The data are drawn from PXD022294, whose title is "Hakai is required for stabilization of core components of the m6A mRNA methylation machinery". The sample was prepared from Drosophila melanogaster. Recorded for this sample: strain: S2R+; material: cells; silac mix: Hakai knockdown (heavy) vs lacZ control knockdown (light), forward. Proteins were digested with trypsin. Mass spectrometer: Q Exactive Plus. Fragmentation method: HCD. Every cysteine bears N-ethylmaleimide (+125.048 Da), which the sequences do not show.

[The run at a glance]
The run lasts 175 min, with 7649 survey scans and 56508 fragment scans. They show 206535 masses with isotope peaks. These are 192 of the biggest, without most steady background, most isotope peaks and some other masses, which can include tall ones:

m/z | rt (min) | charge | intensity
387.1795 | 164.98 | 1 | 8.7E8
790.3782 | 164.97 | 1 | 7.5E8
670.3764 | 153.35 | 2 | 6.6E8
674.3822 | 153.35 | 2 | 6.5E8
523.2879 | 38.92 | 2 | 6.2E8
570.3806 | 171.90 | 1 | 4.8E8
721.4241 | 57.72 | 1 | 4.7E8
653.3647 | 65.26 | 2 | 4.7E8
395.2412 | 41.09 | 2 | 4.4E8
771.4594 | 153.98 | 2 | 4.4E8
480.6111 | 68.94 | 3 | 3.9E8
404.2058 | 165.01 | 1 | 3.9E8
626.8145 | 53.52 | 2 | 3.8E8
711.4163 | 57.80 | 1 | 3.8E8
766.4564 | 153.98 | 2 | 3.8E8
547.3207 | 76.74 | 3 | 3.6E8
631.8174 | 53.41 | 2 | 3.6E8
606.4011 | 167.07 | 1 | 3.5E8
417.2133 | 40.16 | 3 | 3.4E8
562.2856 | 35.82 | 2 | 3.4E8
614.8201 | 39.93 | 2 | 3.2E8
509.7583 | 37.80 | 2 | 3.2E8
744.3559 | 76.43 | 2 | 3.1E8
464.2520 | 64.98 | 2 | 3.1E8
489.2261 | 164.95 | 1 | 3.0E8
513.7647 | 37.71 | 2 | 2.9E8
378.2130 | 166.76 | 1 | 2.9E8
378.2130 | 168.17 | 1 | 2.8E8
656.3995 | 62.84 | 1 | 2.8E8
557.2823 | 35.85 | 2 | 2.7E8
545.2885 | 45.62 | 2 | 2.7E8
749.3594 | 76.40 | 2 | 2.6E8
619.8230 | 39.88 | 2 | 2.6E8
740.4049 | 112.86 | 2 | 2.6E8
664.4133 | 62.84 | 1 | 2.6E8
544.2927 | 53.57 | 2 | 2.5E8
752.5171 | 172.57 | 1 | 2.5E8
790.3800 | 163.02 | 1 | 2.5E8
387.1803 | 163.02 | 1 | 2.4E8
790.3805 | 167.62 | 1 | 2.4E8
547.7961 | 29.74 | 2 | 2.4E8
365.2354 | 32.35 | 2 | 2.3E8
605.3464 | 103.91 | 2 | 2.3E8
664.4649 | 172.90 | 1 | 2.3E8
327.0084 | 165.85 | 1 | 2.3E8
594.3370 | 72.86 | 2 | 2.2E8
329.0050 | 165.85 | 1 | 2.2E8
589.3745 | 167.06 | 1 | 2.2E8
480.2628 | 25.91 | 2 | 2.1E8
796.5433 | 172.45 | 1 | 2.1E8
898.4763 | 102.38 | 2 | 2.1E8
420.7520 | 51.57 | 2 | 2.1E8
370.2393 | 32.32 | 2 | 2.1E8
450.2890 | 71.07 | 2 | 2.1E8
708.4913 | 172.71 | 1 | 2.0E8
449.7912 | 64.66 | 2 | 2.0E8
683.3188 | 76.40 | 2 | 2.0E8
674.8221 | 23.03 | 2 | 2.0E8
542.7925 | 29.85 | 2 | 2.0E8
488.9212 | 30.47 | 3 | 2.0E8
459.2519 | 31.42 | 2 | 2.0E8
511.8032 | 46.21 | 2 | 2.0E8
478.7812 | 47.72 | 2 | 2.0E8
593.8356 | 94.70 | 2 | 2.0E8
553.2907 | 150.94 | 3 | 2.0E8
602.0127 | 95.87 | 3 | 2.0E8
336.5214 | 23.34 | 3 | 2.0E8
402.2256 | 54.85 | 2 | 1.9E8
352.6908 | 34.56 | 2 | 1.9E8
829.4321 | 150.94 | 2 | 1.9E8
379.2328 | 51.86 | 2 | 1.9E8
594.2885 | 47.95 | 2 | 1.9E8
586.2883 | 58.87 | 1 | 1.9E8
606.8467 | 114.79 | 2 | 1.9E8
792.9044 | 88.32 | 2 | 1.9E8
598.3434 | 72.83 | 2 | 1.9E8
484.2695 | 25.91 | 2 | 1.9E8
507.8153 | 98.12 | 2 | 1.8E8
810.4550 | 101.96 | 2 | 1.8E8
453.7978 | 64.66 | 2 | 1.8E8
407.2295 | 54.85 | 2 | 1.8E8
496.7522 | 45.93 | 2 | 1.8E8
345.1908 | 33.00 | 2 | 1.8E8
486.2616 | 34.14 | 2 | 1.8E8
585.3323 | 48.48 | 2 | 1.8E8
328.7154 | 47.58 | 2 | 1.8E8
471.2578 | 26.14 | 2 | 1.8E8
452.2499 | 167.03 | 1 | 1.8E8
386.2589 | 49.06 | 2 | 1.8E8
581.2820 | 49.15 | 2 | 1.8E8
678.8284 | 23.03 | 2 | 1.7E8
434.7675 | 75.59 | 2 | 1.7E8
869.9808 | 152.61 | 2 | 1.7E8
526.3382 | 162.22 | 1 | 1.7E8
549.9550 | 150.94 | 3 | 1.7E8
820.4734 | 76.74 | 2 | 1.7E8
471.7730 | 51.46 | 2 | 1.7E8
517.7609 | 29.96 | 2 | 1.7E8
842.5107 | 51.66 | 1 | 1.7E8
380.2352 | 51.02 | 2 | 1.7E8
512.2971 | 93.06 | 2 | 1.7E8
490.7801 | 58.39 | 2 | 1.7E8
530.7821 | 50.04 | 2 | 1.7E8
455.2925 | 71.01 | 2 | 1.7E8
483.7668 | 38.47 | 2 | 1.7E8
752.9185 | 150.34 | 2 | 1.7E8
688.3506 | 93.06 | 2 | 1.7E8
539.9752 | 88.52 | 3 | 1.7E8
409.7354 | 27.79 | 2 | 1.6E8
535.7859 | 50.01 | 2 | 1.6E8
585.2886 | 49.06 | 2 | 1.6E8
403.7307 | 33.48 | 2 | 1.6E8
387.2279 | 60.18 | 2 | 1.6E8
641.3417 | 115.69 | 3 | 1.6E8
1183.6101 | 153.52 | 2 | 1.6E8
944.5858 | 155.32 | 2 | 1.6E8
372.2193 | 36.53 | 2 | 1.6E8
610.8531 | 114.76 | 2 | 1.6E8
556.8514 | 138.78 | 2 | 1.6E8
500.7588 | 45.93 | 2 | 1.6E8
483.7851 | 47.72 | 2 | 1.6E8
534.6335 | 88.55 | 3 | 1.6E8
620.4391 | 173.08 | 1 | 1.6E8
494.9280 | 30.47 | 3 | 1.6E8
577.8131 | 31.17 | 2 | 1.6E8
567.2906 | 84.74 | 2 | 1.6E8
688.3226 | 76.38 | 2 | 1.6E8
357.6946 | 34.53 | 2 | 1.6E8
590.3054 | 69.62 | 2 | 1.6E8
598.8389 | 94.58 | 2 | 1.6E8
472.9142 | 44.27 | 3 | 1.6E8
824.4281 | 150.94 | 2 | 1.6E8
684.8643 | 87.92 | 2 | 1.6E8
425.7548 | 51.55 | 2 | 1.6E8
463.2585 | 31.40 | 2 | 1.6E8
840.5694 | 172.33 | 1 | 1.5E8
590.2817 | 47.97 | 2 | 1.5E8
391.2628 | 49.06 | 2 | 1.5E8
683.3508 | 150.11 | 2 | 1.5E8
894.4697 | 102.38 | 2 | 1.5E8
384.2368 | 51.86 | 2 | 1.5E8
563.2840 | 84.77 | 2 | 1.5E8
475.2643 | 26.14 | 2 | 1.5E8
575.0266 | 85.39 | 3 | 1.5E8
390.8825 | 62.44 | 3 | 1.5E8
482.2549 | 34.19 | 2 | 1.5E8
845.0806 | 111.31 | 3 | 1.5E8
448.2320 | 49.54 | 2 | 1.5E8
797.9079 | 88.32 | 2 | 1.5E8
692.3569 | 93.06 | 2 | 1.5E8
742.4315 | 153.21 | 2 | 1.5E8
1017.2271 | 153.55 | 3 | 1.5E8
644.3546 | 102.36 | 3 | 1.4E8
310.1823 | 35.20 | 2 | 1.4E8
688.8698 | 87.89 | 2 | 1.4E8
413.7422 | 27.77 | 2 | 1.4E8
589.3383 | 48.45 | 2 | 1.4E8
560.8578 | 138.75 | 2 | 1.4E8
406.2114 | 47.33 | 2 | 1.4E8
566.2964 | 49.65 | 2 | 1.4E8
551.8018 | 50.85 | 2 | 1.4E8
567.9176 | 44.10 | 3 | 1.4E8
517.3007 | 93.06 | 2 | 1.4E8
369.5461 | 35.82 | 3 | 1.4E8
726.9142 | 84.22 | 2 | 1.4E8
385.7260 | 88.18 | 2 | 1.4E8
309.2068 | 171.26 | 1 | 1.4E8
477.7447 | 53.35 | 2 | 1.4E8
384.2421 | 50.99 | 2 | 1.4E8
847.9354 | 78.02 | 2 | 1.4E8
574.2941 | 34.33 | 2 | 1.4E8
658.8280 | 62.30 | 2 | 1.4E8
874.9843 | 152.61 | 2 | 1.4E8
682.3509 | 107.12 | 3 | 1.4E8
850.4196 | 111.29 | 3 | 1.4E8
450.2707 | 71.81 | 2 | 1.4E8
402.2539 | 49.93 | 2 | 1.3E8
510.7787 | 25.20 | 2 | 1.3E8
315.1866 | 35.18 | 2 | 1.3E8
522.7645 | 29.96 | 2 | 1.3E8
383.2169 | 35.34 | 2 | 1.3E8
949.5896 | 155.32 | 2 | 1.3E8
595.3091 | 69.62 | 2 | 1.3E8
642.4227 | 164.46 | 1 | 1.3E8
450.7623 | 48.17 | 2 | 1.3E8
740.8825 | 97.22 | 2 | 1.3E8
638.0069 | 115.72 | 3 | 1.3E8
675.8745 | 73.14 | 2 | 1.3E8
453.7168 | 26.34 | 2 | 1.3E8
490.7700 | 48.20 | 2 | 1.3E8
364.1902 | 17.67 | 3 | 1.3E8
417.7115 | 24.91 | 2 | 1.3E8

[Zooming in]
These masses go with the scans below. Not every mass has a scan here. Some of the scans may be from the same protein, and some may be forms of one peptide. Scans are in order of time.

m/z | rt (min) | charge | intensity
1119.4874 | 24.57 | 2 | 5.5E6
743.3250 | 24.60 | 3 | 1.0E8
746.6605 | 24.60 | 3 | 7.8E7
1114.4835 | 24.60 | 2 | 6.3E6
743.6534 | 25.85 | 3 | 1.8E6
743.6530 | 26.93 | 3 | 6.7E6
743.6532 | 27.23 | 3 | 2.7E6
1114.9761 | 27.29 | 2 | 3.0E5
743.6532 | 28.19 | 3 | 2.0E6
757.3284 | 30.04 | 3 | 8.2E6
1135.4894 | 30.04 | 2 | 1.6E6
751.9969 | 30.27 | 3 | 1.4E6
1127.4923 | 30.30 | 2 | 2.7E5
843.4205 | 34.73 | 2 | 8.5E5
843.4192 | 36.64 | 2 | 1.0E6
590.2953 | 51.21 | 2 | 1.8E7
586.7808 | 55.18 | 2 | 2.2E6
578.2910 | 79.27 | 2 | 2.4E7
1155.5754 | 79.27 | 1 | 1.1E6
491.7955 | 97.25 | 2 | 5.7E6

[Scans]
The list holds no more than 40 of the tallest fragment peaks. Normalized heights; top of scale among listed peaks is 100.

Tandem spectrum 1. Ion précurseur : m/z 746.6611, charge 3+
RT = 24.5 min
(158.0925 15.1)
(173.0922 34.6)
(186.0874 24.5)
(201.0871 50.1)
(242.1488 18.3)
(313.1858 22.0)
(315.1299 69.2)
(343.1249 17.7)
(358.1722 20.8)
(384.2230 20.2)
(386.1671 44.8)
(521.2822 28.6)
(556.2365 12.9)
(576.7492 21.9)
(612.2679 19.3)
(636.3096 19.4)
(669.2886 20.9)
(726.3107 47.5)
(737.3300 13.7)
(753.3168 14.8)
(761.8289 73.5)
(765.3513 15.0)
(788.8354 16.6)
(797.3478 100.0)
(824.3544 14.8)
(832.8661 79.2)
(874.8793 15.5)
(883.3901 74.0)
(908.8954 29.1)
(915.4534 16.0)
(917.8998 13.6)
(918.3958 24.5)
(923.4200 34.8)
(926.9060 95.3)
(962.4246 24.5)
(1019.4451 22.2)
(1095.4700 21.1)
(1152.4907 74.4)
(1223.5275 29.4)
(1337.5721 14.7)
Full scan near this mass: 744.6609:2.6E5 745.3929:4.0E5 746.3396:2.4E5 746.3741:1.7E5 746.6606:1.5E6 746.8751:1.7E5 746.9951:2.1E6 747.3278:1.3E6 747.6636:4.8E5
Matches:
  AENASTAAANNAGGDSAEDHAAGR(+10), 99%
Source protein: Aspartate--tRNA ligase, cytoplasmic (AspRS, Q7K0E6)
Assigned peaks:
int NA-CO: 158.0925
a2: 173.0922
int NA: 186.0874
b2: 201.0871
y2: 242.1488
y3: 313.1858
b3: 315.1299
a4: 358.1722
y4: 384.2230
b4: 386.1671
y5: 521.2822
b6-H2O: 556.2365
y12++: 576.7492
y13++: 612.2679
y6: 636.3096
y14++: 669.2886
y15++: 726.3107
y16-NH3++: 753.3168
y16++: 761.8289
y7: 765.3513
y17-NH3++: 788.8354
y17++: 797.3478
y18-NH3++: 824.3544
y18++: 832.8661
y19-NH3++: 874.8793
y19++: 883.3901
y20-H2O++: 917.8998
y20-NH3++: 918.3958
y9: 923.4200
y20++: 926.9060
y21++: 962.4246
y22++: 1019.4451
y11: 1095.4700
y12: 1152.4907
y13: 1223.5275
y14: 1337.5721

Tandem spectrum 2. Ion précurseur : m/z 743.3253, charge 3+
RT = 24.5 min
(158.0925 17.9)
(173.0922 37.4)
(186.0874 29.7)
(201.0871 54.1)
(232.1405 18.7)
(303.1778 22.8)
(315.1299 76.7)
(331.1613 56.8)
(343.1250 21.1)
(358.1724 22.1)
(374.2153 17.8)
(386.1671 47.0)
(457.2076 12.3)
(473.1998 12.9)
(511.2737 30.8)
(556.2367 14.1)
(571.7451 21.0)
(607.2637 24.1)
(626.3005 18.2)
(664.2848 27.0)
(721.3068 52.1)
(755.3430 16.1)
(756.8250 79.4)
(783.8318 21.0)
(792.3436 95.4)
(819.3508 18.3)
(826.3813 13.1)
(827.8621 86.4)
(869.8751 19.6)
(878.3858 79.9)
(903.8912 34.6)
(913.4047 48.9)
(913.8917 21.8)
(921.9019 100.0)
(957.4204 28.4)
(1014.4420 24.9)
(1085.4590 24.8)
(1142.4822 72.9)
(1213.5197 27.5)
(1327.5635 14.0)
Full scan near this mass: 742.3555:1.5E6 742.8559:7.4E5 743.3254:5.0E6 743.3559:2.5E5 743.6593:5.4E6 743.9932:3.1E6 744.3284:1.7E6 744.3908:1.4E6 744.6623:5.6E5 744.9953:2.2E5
Relative to scan 1, the neutral mass is about 10.01 Da lighter. Shared peaks include that scan's b2, b3 and b4. Moved by the same mass: that scan's y2 to 232.1405, y3 to 303.1778, y4 to 374.2153, y5 to 511.2737, y6 to 626.3005.
Matches:
  AENASTAAANNAGGDSAEDHAAGR, 99%
Source protein: Aspartate--tRNA ligase, cytoplasmic (AspRS, Q7K0E6)
Assigned peaks:
y1-NH3: 158.0925
a2: 173.0922
int NA: 186.0874
b2: 201.0871
y2: 232.1405
y3: 303.1778
b3: 315.1299
int ASTA: 331.1613
a4: 358.1724
y4: 374.2153
b4: 386.1671
y9++: 457.2076
b5: 473.1998
y5: 511.2737
b6-H2O: 556.2367
y12++: 571.7451
y13++: 607.2637
y6: 626.3005
y14++: 664.2848
y15++: 721.3068
y7: 755.3430
y16++: 756.8250
y17-NH3++: 783.8318
y17++: 792.3436
y18-NH3++: 819.3508
y8: 826.3813
y18++: 827.8621
y19-NH3++: 869.8751
y19++: 878.3858
y9: 913.4047
y20++: 921.9019
y21++: 957.4204
y22++: 1014.4420
y11: 1085.4590
y12: 1142.4822
y13: 1213.5197
y14: 1327.5635

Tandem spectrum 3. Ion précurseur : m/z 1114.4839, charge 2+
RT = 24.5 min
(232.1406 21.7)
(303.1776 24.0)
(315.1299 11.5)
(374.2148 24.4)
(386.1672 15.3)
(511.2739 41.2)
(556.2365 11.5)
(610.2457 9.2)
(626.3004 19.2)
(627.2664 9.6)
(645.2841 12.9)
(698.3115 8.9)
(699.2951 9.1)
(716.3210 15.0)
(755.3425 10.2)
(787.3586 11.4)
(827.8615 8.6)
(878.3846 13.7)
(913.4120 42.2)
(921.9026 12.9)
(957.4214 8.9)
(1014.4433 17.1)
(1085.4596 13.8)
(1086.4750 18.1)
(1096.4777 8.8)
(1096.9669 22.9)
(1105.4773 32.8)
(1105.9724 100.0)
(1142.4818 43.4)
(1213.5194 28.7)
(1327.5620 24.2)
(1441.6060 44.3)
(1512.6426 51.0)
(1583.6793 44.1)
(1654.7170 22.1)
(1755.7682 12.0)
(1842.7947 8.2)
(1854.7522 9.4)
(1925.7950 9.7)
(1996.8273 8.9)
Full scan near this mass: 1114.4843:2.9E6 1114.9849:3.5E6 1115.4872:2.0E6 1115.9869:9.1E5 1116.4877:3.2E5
The same neutral mass as scan 2, at another charge and at about the same time. The peaks in common include that scan's y12, y13, y14, y18++, y19++, y20++, y21++ and y22++.
Matches:
  AENASTAAANNAGGDSAEDHAAGR, 99%
Source protein: Aspartate--tRNA ligase, cytoplasmic (AspRS, Q7K0E6)
Assigned peaks:
y2: 232.1406
y3: 303.1776
b3: 315.1299
y4: 374.2148
b4: 386.1672
y5: 511.2739
b6-H2O: 556.2365
y6: 626.3004
b7: 645.2841
b8-H2O: 698.3115
b8-NH3: 699.2951
b8: 716.3210
y7: 755.3425
b9: 787.3586
y18++: 827.8615
y19++: 878.3846
y9: 913.4120
y20++: 921.9026
y21++: 957.4214
y22++: 1014.4433
y11: 1085.4596
b12: 1086.4750
prec-H2O++: 1105.4773
prec-NH3++: 1105.9724
y12: 1142.4818
y13: 1213.5194
y14: 1327.5620
y15: 1441.6060
y16: 1512.6426
y17: 1583.6793
y18: 1654.7170
y19: 1755.7682
y20: 1842.7947
b20: 1854.7522
b21: 1925.7950
b22: 1996.8273

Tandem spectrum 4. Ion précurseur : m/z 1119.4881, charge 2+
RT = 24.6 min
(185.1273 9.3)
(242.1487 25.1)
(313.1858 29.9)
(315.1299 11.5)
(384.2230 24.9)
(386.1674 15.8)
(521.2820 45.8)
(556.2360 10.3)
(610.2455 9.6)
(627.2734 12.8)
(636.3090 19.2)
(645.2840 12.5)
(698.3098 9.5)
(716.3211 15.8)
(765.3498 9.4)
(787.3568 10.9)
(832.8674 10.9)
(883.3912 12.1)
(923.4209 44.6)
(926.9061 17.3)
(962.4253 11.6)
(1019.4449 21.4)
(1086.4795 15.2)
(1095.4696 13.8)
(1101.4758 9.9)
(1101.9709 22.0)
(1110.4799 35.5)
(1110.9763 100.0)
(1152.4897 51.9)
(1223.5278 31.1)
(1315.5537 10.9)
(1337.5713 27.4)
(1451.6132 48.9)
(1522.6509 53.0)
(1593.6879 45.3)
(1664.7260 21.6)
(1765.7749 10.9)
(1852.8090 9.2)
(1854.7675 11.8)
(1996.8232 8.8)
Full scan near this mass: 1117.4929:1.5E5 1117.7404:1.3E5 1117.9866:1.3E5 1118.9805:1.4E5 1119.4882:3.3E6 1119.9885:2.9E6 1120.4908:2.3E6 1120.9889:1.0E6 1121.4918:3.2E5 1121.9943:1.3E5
The same neutral mass as scan 1, at another charge and at about the same time. The peaks in common include scan 1's y12, y13, y14, y18++, y19++, y20++, y21++ and y22++.
Matches:
  AENASTAAANNAGGDSAEDHAAGR(+10), 99%
Source protein: Aspartate--tRNA ligase, cytoplasmic (AspRS, Q7K0E6)
Assigned peaks:
y1: 185.1273
y2: 242.1487
y3: 313.1858
b3: 315.1299
y4: 384.2230
b4: 386.1674
y5: 521.2820
b6-H2O: 556.2360
b7-H2O: 627.2734
y6: 636.3090
b7: 645.2840
b8-H2O: 698.3098
b8: 716.3211
y7: 765.3498
b9: 787.3568
y18++: 832.8674
y19++: 883.3912
y9: 923.4209
y20++: 926.9061
y21++: 962.4253
y22++: 1019.4449
b12: 1086.4795
y11: 1095.4696
prec-H2O++: 1110.4799
prec-NH3++: 1110.9763
y12: 1152.4897
y13: 1223.5278
b15: 1315.5537
y14: 1337.5713
y15: 1451.6132
y16: 1522.6509
y17: 1593.6879
y18: 1664.7260
y19: 1765.7749
y20: 1852.8090
b22: 1996.8232

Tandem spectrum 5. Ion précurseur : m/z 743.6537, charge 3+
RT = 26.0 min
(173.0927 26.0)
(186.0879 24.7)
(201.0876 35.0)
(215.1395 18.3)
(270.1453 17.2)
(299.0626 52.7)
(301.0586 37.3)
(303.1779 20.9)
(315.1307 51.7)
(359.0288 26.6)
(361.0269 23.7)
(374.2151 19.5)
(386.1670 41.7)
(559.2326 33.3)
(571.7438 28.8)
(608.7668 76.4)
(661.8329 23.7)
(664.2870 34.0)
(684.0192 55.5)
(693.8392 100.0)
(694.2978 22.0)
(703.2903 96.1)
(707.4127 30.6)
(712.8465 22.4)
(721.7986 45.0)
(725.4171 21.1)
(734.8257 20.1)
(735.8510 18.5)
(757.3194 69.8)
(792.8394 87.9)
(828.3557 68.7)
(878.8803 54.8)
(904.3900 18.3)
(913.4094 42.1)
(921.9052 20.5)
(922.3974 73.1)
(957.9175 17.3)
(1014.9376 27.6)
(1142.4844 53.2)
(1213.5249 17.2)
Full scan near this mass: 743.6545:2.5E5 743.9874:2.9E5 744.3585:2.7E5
Against scan 2, this peptide measures about 0.99 Da heavier. Recurring here: scan 2's b4, y3, y4, y9, y12, y12++, y13 and y14++. Moved by the same mass, divided by the ion's charge: scan 2's y15++ to 721.7986, y16++ to 757.3194, y17++ to 792.8394, y18++ to 828.3557, y19++ to 878.8803.
Matches:
  AENASTAAAN(deam)NAGGDSAEDHAAGR, 90%
  AENASTAAANN(deam)AGGDSAEDHAAGR, 10%
The peaks do not settle the modification site.
Source protein: Aspartate--tRNA ligase, cytoplasmic (AspRS, Q7K0E6)
Assigned peaks (first sequence):
a2: 173.0927
int NA: 186.0879
b2: 201.0876
y3: 303.1779
b3: 315.1307
y4: 374.2151
b4: 386.1670
y12++: 571.7438
y14++: 664.2870
y15++: 721.7986
y16++: 757.3194
y17++: 792.8394
y18++: 828.3557
y19++: 878.8803
y9: 913.4094
y20++: 922.3974
y21++: 957.9175
y22++: 1014.9376
y12: 1142.4844
y13: 1213.5249

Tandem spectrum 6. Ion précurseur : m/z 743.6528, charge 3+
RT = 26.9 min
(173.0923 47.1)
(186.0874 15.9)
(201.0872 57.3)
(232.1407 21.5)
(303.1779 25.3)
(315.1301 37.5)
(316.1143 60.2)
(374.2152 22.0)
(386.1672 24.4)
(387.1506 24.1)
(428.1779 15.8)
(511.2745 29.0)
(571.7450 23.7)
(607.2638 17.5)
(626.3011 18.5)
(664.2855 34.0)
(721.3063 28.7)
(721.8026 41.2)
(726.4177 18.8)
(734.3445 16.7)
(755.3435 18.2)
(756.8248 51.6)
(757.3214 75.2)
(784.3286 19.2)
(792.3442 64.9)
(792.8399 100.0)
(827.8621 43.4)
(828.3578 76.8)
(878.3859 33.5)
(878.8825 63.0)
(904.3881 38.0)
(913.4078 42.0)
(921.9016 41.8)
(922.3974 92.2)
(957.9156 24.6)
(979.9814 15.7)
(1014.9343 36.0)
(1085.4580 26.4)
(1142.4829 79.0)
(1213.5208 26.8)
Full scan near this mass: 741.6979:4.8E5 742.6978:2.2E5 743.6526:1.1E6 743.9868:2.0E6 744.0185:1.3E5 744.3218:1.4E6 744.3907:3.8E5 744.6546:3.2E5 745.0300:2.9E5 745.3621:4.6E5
Matches:
  AEN(deam)ASTAAANNAGGDSAEDHAAGR, 45%
  AENASTAAAN(deam)NAGGDSAEDHAAGR, 25%
The peaks do not settle the modification site.
Source protein: Aspartate--tRNA ligase, cytoplasmic (AspRS, Q7K0E6), if the peptide is right
Assigned peaks (first sequence):
a2: 173.0923
int AN: 186.0874
b2: 201.0872
y2: 232.1407
y3: 303.1779
b3: 316.1143
y4: 374.2152
b4: 387.1506
y5: 511.2745
y12++: 571.7450
y13++: 607.2638
y6: 626.3011
y14++: 664.2855
y15++: 721.3063
y15++ 13C: 721.8026
y7: 755.3435
y16++: 756.8248
y16++ 13C: 757.3214
y17++: 792.3442
y17++ 13C: 792.8399
y18++: 827.8621
y18++ 13C: 828.3578
y19++: 878.3859
y19++ 13C: 878.8825
y9: 913.4078
y20++: 921.9016
y22++: 1014.9343
y11: 1085.4580
y12: 1142.4829
y13: 1213.5208

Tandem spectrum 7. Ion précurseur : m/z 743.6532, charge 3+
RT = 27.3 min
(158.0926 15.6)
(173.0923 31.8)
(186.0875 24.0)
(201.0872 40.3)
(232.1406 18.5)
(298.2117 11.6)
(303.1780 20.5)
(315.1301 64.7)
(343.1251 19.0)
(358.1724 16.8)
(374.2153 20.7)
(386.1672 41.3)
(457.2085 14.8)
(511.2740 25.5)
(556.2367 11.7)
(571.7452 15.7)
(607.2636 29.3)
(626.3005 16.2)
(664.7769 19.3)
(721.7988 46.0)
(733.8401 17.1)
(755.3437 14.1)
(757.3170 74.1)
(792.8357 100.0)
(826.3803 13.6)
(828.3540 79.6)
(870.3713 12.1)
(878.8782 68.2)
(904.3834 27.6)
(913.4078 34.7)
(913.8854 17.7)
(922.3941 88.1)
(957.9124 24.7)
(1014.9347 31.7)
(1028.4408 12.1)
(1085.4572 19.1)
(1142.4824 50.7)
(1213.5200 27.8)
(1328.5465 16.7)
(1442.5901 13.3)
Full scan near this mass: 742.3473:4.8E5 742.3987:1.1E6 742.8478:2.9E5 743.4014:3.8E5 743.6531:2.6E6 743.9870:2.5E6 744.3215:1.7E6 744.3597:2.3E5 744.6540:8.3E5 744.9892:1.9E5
Same precursor as scan 5. A modification may sit on another residue here, which would move the fragments between the two sites. The peaks in common include scan 5's y15++, y16++, y17++, y18++, y19++, y20++, y21++ and y22++.
Matches:
  AENASTAAANN(deam)AGGDSAEDHAAGR, 98%
Source protein: Aspartate--tRNA ligase, cytoplasmic (AspRS, Q7K0E6)
Assigned peaks:
y1-NH3: 158.0926
a2: 173.0923
int NA: 186.0875
b2: 201.0872
y2: 232.1406
y3: 303.1780
b3: 315.1301
a4: 358.1724
y4: 374.2153
b4: 386.1672
y9++: 457.2085
y5: 511.2740
b6-H2O: 556.2367
y12++: 571.7452
y13++: 607.2636
y6: 626.3005
y14++: 664.7769
y15++: 721.7988
y7: 755.3437
y16++: 757.3170
y17++: 792.8357
y8: 826.3803
y18++: 828.3540
y19-NH3++: 870.3713
y19++: 878.8782
y9: 913.4078
y20-NH3++: 913.8854
y20++: 922.3941
y21++: 957.9124
y22++: 1014.9347
y10: 1028.4408
y11: 1085.4572
y12: 1142.4824
y13: 1213.5200
y14: 1328.5465
y15: 1442.5901

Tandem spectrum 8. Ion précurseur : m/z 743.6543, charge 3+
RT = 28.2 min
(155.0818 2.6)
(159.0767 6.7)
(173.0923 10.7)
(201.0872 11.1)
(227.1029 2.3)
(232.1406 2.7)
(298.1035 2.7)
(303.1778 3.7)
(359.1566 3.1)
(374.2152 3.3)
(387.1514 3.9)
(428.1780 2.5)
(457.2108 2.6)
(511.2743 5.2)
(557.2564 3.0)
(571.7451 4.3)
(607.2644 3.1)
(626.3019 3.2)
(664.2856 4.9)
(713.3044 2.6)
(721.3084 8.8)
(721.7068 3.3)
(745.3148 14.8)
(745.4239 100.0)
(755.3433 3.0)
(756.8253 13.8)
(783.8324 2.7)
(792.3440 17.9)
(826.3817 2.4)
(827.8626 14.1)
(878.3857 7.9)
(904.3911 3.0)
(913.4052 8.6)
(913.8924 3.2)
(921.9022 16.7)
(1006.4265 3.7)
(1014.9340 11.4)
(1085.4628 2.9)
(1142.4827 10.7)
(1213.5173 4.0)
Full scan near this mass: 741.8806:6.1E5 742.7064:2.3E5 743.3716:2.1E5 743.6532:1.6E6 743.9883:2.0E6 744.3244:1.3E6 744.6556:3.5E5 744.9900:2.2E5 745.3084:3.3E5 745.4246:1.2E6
Same precursor as scan 5, but 2 min later. A modification may sit on another residue here, which would move the fragments between the two sites. The peaks in common include scan 5's y3, y4, y9, y12, y12++, y13, y14++ and y22++.
Matches:
  AEN(deam)ASTAAANNAGGDSAEDHAAGR, 98%
Source protein: Aspartate--tRNA ligase, cytoplasmic (AspRS, Q7K0E6)
Assigned peaks:
int AS: 159.0767
a2: 173.0923
b2: 201.0872
y2: 232.1406
b3-H2O: 298.1035
y3: 303.1778
a4: 359.1566
y4: 374.2152
b4: 387.1514
y9++: 457.2108
y5: 511.2743
y12++: 571.7451
y13++: 607.2644
y6: 626.3019
y14++: 664.2856
y15++: 721.3084
y7: 755.3433
y16++: 756.8253
y17-NH3++: 783.8324
y17++: 792.3440
y8: 826.3817
y18++: 827.8626
y19++: 878.3857
y9: 913.4052
y20++: 921.9022
y22-NH3++: 1006.4265
y22++: 1014.9340
y11: 1085.4628
y12: 1142.4827
y13: 1213.5173

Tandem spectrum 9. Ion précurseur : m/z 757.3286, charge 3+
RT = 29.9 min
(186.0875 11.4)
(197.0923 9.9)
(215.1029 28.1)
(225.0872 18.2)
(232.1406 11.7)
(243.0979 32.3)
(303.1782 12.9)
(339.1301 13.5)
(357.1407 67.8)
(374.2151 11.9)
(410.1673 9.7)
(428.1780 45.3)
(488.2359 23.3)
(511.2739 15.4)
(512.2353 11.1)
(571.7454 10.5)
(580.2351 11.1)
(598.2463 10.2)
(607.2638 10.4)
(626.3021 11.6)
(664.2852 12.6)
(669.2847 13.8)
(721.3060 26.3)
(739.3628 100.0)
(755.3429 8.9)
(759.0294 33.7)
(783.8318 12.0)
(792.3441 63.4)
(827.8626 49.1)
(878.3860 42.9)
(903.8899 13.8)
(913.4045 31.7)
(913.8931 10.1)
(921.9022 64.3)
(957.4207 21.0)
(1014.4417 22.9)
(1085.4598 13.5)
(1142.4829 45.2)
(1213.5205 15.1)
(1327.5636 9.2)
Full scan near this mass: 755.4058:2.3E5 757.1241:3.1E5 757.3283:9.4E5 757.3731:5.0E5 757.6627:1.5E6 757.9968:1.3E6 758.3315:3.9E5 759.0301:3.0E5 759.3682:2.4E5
Compared with scan 2, the neutral mass is about 42.01 Da heavier. The peaks in common include that scan's y14++, y15++, y17++, y18++, y19++, y20++, y21++ and y22++. Moved by the same mass: that scan's b2 to 243.0979, b3 to 357.1407, b4 to 428.1780.
Matches:
  (ac)-AENASTAAANNAGGDSAEDHAAGR, 85%
Source protein: Aspartate--tRNA ligase, cytoplasmic (AspRS, Q7K0E6)
Assigned peaks:
int NA: 186.0875
a2: 215.1029
b2-H2O: 225.0872
y2: 232.1406
b2: 243.0979
y3: 303.1782
b3-H2O: 339.1301
b3: 357.1407
y4: 374.2151
b4-H2O: 410.1673
b4: 428.1780
y5: 511.2739
y12++: 571.7454
b6-H2O: 598.2463
y13++: 607.2638
y6: 626.3021
y14++: 664.2852
b7-H2O: 669.2847
y15++: 721.3060
y7: 755.3429
y17-NH3++: 783.8318
y17++: 792.3441
y18++: 827.8626
y19++: 878.3860
y9: 913.4045
y20++: 921.9022
y21++: 957.4207
y22++: 1014.4417
y11: 1085.4598
y12: 1142.4829
y13: 1213.5205
y14: 1327.5636

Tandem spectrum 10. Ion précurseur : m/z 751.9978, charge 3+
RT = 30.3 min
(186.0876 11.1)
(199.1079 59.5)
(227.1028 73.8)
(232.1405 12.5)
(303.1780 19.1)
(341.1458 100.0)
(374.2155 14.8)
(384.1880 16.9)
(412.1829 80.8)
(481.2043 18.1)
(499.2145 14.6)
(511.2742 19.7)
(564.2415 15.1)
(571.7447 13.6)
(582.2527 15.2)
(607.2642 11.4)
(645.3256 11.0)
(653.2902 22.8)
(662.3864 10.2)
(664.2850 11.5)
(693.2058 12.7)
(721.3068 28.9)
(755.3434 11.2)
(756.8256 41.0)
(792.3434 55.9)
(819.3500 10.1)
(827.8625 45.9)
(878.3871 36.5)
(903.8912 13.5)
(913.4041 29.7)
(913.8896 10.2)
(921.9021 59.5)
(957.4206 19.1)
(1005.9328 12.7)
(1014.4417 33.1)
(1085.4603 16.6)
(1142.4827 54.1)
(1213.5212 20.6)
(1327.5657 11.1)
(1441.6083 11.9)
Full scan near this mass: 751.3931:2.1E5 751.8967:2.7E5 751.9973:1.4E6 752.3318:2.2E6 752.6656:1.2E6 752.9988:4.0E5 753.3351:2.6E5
Relative to scan 2, this peptide measures about 26.02 Da heavier. Shared peaks include that scan's y15++, y16++, y17++, y18++, y19++, y20++, y21++ and y22++. Shifted by that mass: scan 2's b2 to 227.1028, b3 to 341.1458, b4 to 412.1829, b5 to 499.2145.
Matches:
  (+26)-AENASTAAANNAGGDSAEDHAAGR, 90%
Source protein: Aspartate--tRNA ligase, cytoplasmic (AspRS, Q7K0E6)
Assigned peaks:
int NA: 186.0876
a2: 199.1079
b2: 227.1028
y2: 232.1405
y3: 303.1780
b3: 341.1458
y4: 374.2155
a4: 384.1880
b4: 412.1829
b5-H2O: 481.2043
b5: 499.2145
y5: 511.2742
y12++: 571.7447
b6-H2O: 582.2527
y13++: 607.2642
b7-H2O: 653.2902
y14++: 664.2850
y15++: 721.3068
y7: 755.3434
y16++: 756.8256
y17++: 792.3434
y18-NH3++: 819.3500
y18++: 827.8625
y19++: 878.3871
y9: 913.4041
y20++: 921.9021
y21++: 957.4206
y22-NH3++: 1005.9328
y22++: 1014.4417
y11: 1085.4603
y12: 1142.4827
y13: 1213.5212
y14: 1327.5657
y15: 1441.6083

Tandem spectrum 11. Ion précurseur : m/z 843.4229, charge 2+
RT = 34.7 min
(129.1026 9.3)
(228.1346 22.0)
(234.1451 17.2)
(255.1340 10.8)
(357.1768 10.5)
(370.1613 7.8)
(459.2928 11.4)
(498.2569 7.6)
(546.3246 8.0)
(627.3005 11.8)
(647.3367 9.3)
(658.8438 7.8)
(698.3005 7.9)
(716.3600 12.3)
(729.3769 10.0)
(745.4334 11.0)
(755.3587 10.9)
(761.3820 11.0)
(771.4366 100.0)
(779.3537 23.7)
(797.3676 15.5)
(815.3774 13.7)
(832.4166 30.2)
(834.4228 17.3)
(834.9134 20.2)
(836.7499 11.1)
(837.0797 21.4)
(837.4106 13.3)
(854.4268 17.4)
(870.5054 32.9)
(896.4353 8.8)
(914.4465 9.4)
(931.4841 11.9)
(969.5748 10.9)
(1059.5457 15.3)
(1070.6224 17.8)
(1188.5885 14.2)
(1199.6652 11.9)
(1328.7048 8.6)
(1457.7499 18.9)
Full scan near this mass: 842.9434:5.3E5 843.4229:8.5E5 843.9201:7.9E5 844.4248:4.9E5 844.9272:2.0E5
Matches:
  (+26)-VEDKEQVANGEQVSK, 85%
Source protein: Aspartate--tRNA ligase, cytoplasmic (AspRS, Q7K0E6)
Assigned peaks:
y1-H2O: 129.1026
int QV: 228.1346
y2: 234.1451
b2: 255.1340
int EQV: 357.1768
b3: 370.1613
b4: 498.2569
b5: 627.3005
y6: 647.3367
y12++: 658.8438
y13++: 716.3600
b6: 755.3587
y7: 761.3820
y8: 832.4166
prec-H2O++: 834.4228
prec-NH3++: 834.9134
b7: 854.4268
y9: 931.4841
y10: 1059.5457
y11: 1188.5885

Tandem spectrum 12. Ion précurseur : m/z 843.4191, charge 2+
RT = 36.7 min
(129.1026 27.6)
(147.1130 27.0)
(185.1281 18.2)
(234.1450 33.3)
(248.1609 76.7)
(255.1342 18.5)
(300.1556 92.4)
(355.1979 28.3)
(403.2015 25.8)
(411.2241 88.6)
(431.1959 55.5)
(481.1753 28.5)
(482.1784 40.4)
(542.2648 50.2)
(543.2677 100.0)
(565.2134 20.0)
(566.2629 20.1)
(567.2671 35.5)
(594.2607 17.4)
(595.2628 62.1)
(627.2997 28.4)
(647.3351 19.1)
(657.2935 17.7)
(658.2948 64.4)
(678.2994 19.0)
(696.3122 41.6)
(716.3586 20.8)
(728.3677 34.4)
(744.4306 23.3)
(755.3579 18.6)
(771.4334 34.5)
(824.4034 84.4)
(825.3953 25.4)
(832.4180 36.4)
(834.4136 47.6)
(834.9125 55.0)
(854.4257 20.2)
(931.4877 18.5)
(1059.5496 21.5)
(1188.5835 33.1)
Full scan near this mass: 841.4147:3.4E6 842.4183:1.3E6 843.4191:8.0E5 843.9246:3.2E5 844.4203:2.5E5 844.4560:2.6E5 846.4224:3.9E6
The same precursor as scan 11, but 2 min later. Recurring here: that scan's b7, y2, y6, y8, y9, y10, y11 and y13++.
Matches:
  (+26)-VEDKEQVANGEQVSK, 75%
Source protein: Aspartate--tRNA ligase, cytoplasmic (AspRS, Q7K0E6), if the peptide is right
Assigned peaks:
y1-H2O: 129.1026
y1: 147.1130
y2: 234.1450
b2: 255.1342
b5: 627.2997
y6: 647.3351
y13++: 716.3586
b6: 755.3579
y8: 832.4180
prec-H2O++: 834.4136
prec-NH3++: 834.9125
b7: 854.4257
y9: 931.4877
y10: 1059.5496
y11: 1188.5835

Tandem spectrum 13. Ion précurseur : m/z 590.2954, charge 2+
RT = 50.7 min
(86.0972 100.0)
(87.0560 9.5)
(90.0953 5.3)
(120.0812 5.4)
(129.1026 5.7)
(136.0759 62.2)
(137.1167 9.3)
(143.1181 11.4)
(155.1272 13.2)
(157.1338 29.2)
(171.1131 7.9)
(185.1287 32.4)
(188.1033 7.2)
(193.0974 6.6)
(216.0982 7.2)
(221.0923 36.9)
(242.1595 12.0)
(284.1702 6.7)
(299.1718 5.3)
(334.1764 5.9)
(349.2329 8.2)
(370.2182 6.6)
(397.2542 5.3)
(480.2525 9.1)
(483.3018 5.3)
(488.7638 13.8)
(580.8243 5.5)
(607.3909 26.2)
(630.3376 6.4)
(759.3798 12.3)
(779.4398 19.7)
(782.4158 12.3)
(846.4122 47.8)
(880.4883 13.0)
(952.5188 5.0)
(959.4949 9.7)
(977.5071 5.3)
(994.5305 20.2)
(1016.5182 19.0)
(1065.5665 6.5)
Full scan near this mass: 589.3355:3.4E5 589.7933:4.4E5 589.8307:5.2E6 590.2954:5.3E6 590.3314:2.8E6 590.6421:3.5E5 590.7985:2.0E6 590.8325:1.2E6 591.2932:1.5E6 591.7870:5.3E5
Matches:
  YGLSEM(ox)IQSK(+8), 99%
Source protein: Aspartate--tRNA ligase, cytoplasmic (AspRS, Q7K0E6)
Assigned peaks:
imm. L/I: 86.0972
imm. Y: 136.0759
y1-H2O: 137.1167
int GL-CO: 143.1181
y1: 155.1272
int GL: 171.1131
int QS-CO: 188.1033
a2: 193.0974
int QS: 216.0982
b2: 221.0923
y2: 242.1595
b3: 334.1764
y3: 370.2182
y8++: 480.2525
y4: 483.3018
y5: 630.3376
y6: 759.3798
y7-CH4SO: 782.4158
y7: 846.4122
y9-CH4SO: 952.5188
y8: 959.4949
y9: 1016.5182

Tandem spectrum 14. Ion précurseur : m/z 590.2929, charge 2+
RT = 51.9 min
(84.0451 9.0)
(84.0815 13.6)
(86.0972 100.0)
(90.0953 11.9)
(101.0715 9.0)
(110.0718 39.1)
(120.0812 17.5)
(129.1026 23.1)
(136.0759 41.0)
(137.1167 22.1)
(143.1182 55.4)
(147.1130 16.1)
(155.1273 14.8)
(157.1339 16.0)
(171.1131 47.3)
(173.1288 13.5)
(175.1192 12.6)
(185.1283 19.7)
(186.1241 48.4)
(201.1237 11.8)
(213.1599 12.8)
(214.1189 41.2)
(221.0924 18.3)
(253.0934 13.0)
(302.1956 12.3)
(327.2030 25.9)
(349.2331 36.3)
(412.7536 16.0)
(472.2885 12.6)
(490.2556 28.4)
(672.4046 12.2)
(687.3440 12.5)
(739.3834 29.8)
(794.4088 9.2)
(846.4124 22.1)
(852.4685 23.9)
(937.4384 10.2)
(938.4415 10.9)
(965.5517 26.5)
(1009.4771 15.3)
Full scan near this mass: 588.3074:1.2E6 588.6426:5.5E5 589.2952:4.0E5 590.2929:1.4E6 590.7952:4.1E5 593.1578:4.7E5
Matches:
  YGLSEM(ox)IQSK(+8), 35%
Source protein: Aspartate--tRNA ligase, cytoplasmic (AspRS, Q7K0E6), if the peptide is right
Assigned peaks:
imm. E-H2O: 84.0451
imm. L/I: 86.0972
imm. Q: 101.0715
imm. Y: 136.0759
y1-H2O: 137.1167
y1: 155.1273
b2: 221.0924
y7: 846.4124
b8: 938.4415

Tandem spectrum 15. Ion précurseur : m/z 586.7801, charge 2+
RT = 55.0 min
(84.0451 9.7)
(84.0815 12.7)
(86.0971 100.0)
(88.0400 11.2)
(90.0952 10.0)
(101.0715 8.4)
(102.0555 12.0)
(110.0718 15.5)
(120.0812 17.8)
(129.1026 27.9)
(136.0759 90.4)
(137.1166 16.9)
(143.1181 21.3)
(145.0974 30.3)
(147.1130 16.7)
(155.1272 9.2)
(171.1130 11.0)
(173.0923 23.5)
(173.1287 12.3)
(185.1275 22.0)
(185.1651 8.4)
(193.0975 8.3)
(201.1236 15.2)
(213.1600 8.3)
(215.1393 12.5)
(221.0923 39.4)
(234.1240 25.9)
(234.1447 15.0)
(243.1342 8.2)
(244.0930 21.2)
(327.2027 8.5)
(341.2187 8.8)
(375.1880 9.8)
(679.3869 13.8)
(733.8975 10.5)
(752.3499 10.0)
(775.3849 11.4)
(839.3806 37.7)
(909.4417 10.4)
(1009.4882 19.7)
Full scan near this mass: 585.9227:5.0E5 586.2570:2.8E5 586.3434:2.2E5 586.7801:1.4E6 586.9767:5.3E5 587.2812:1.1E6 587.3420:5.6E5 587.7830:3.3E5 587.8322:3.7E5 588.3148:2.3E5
Compared with scan 13, the neutral mass is about 7.03 Da lighter. Recurring here: scan 13's b2. Moved by the same mass: that scan's y6 to 752.3499, y7 to 839.3806, y9 to 1009.4882.
Matches:
  YGLSEM(ox)IQ(deam)SK, 95%
Source protein: Aspartate--tRNA ligase, cytoplasmic (AspRS, Q7K0E6)
Assigned peaks:
imm. E-H2O: 84.0451
imm. K-NH3: 84.0815
imm. L/I: 86.0971
imm. E: 102.0555
y1-H2O: 129.1026
imm. Y: 136.0759
int GL-CO: 143.1181
y1: 147.1130
int GL: 171.1130
int LS-CO: 173.1287
a2: 193.0975
int LS: 201.1236
int IQ(deam)-CO: 215.1393
b2: 221.0923
y2: 234.1447
int IQ(deam): 243.1342
y6: 752.3499
y7-CH4SO: 775.3849
y7: 839.3806
y9: 1009.4882

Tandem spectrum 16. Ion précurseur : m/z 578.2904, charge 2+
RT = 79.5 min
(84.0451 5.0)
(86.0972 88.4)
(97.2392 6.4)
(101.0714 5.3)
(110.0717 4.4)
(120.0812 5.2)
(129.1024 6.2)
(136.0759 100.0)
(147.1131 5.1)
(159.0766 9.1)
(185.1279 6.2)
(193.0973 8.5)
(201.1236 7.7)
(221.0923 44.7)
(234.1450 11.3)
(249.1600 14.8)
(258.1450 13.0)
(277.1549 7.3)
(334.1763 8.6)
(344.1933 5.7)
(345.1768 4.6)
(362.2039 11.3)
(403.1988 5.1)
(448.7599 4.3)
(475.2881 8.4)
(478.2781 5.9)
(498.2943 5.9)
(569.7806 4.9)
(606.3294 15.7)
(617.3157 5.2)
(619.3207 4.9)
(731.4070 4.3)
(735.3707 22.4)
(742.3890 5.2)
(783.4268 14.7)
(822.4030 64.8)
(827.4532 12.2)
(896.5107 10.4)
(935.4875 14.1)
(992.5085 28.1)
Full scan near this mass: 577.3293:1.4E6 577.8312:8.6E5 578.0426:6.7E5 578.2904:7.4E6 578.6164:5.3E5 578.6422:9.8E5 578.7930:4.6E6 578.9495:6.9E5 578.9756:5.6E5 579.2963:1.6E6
Relative to scan 15, the neutral mass is about 16.98 Da lighter. Shared peaks include that scan's b2, y1 and y2. Moved by the same mass: that scan's y6 to 735.3707, y7 to 822.4030, y9 to 992.5085.
Matches:
  YGLSEMIQSK, 99%
Source protein: Aspartate--tRNA ligase, cytoplasmic (AspRS, Q7K0E6)
Assigned peaks:
imm. E-H2O: 84.0451
imm. L/I: 86.0972
imm. Q: 101.0714
y1-H2O: 129.1024
imm. Y: 136.0759
y1: 147.1131
a2: 193.0973
int LS: 201.1236
b2: 221.0923
y2: 234.1450
int GLS: 258.1450
b3: 334.1763
y3-H2O: 344.1933
y3-NH3: 345.1768
y3: 362.2039
b4-H2O: 403.1988
y4: 475.2881
prec-NH3++: 569.7806
y5: 606.3294
y6: 735.3707
y7: 822.4030
y8: 935.4875
y9: 992.5085

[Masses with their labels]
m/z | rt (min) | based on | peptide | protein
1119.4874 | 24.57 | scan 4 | AENASTAAANNAGGDSAEDHAAGR(+10) | AspRS
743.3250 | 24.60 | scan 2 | AENASTAAANNAGGDSAEDHAAGR | AspRS
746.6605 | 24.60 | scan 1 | AENASTAAANNAGGDSAEDHAAGR(+10) | AspRS
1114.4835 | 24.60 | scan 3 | AENASTAAANNAGGDSAEDHAAGR | AspRS
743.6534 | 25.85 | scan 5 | AENASTAAAN(deam)NAGGDSAEDHAAGR (site uncertain) | AspRS
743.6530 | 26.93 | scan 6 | AEN(deam)ASTAAANNAGGDSAEDHAAGR (only a guess) | AspRS, if the peptide is right
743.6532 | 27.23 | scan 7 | AENASTAAANN(deam)AGGDSAEDHAAGR | AspRS
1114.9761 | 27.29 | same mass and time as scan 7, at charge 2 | AENASTAAANN(deam)AGGDSAEDHAAGR | AspRS
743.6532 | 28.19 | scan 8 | AEN(deam)ASTAAANNAGGDSAEDHAAGR | AspRS
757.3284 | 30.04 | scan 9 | (ac)-AENASTAAANNAGGDSAEDHAAGR | AspRS
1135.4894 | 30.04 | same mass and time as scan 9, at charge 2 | (ac)-AENASTAAANNAGGDSAEDHAAGR | AspRS
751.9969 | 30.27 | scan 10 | (+26)-AENASTAAANNAGGDSAEDHAAGR | AspRS
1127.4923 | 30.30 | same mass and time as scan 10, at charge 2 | (+26)-AENASTAAANNAGGDSAEDHAAGR | AspRS
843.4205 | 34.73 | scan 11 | (+26)-VEDKEQVANGEQVSK | AspRS
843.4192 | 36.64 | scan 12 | (+26)-VEDKEQVANGEQVSK (uncertain) | AspRS, if the peptide is right
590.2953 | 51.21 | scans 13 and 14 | YGLSEM(ox)IQSK(+8) | AspRS
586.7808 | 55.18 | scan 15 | YGLSEM(ox)IQ(deam)SK | AspRS
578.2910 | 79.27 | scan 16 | YGLSEMIQSK | AspRS
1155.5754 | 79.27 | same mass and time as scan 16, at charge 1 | YGLSEMIQSK | AspRS
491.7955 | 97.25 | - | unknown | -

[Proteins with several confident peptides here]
- Scans 1, 2, 3, 4, 5, 7, 8, 9, 10, 11, 13, 15 and 16: 3 peptides of Aspartate--tRNA ligase, cytoplasmic (AspRS, Q7K0E6). These scans cover residues 2-16 and 33-66 of its 531 residues. Scans 6, 12 and 14 may belong here too.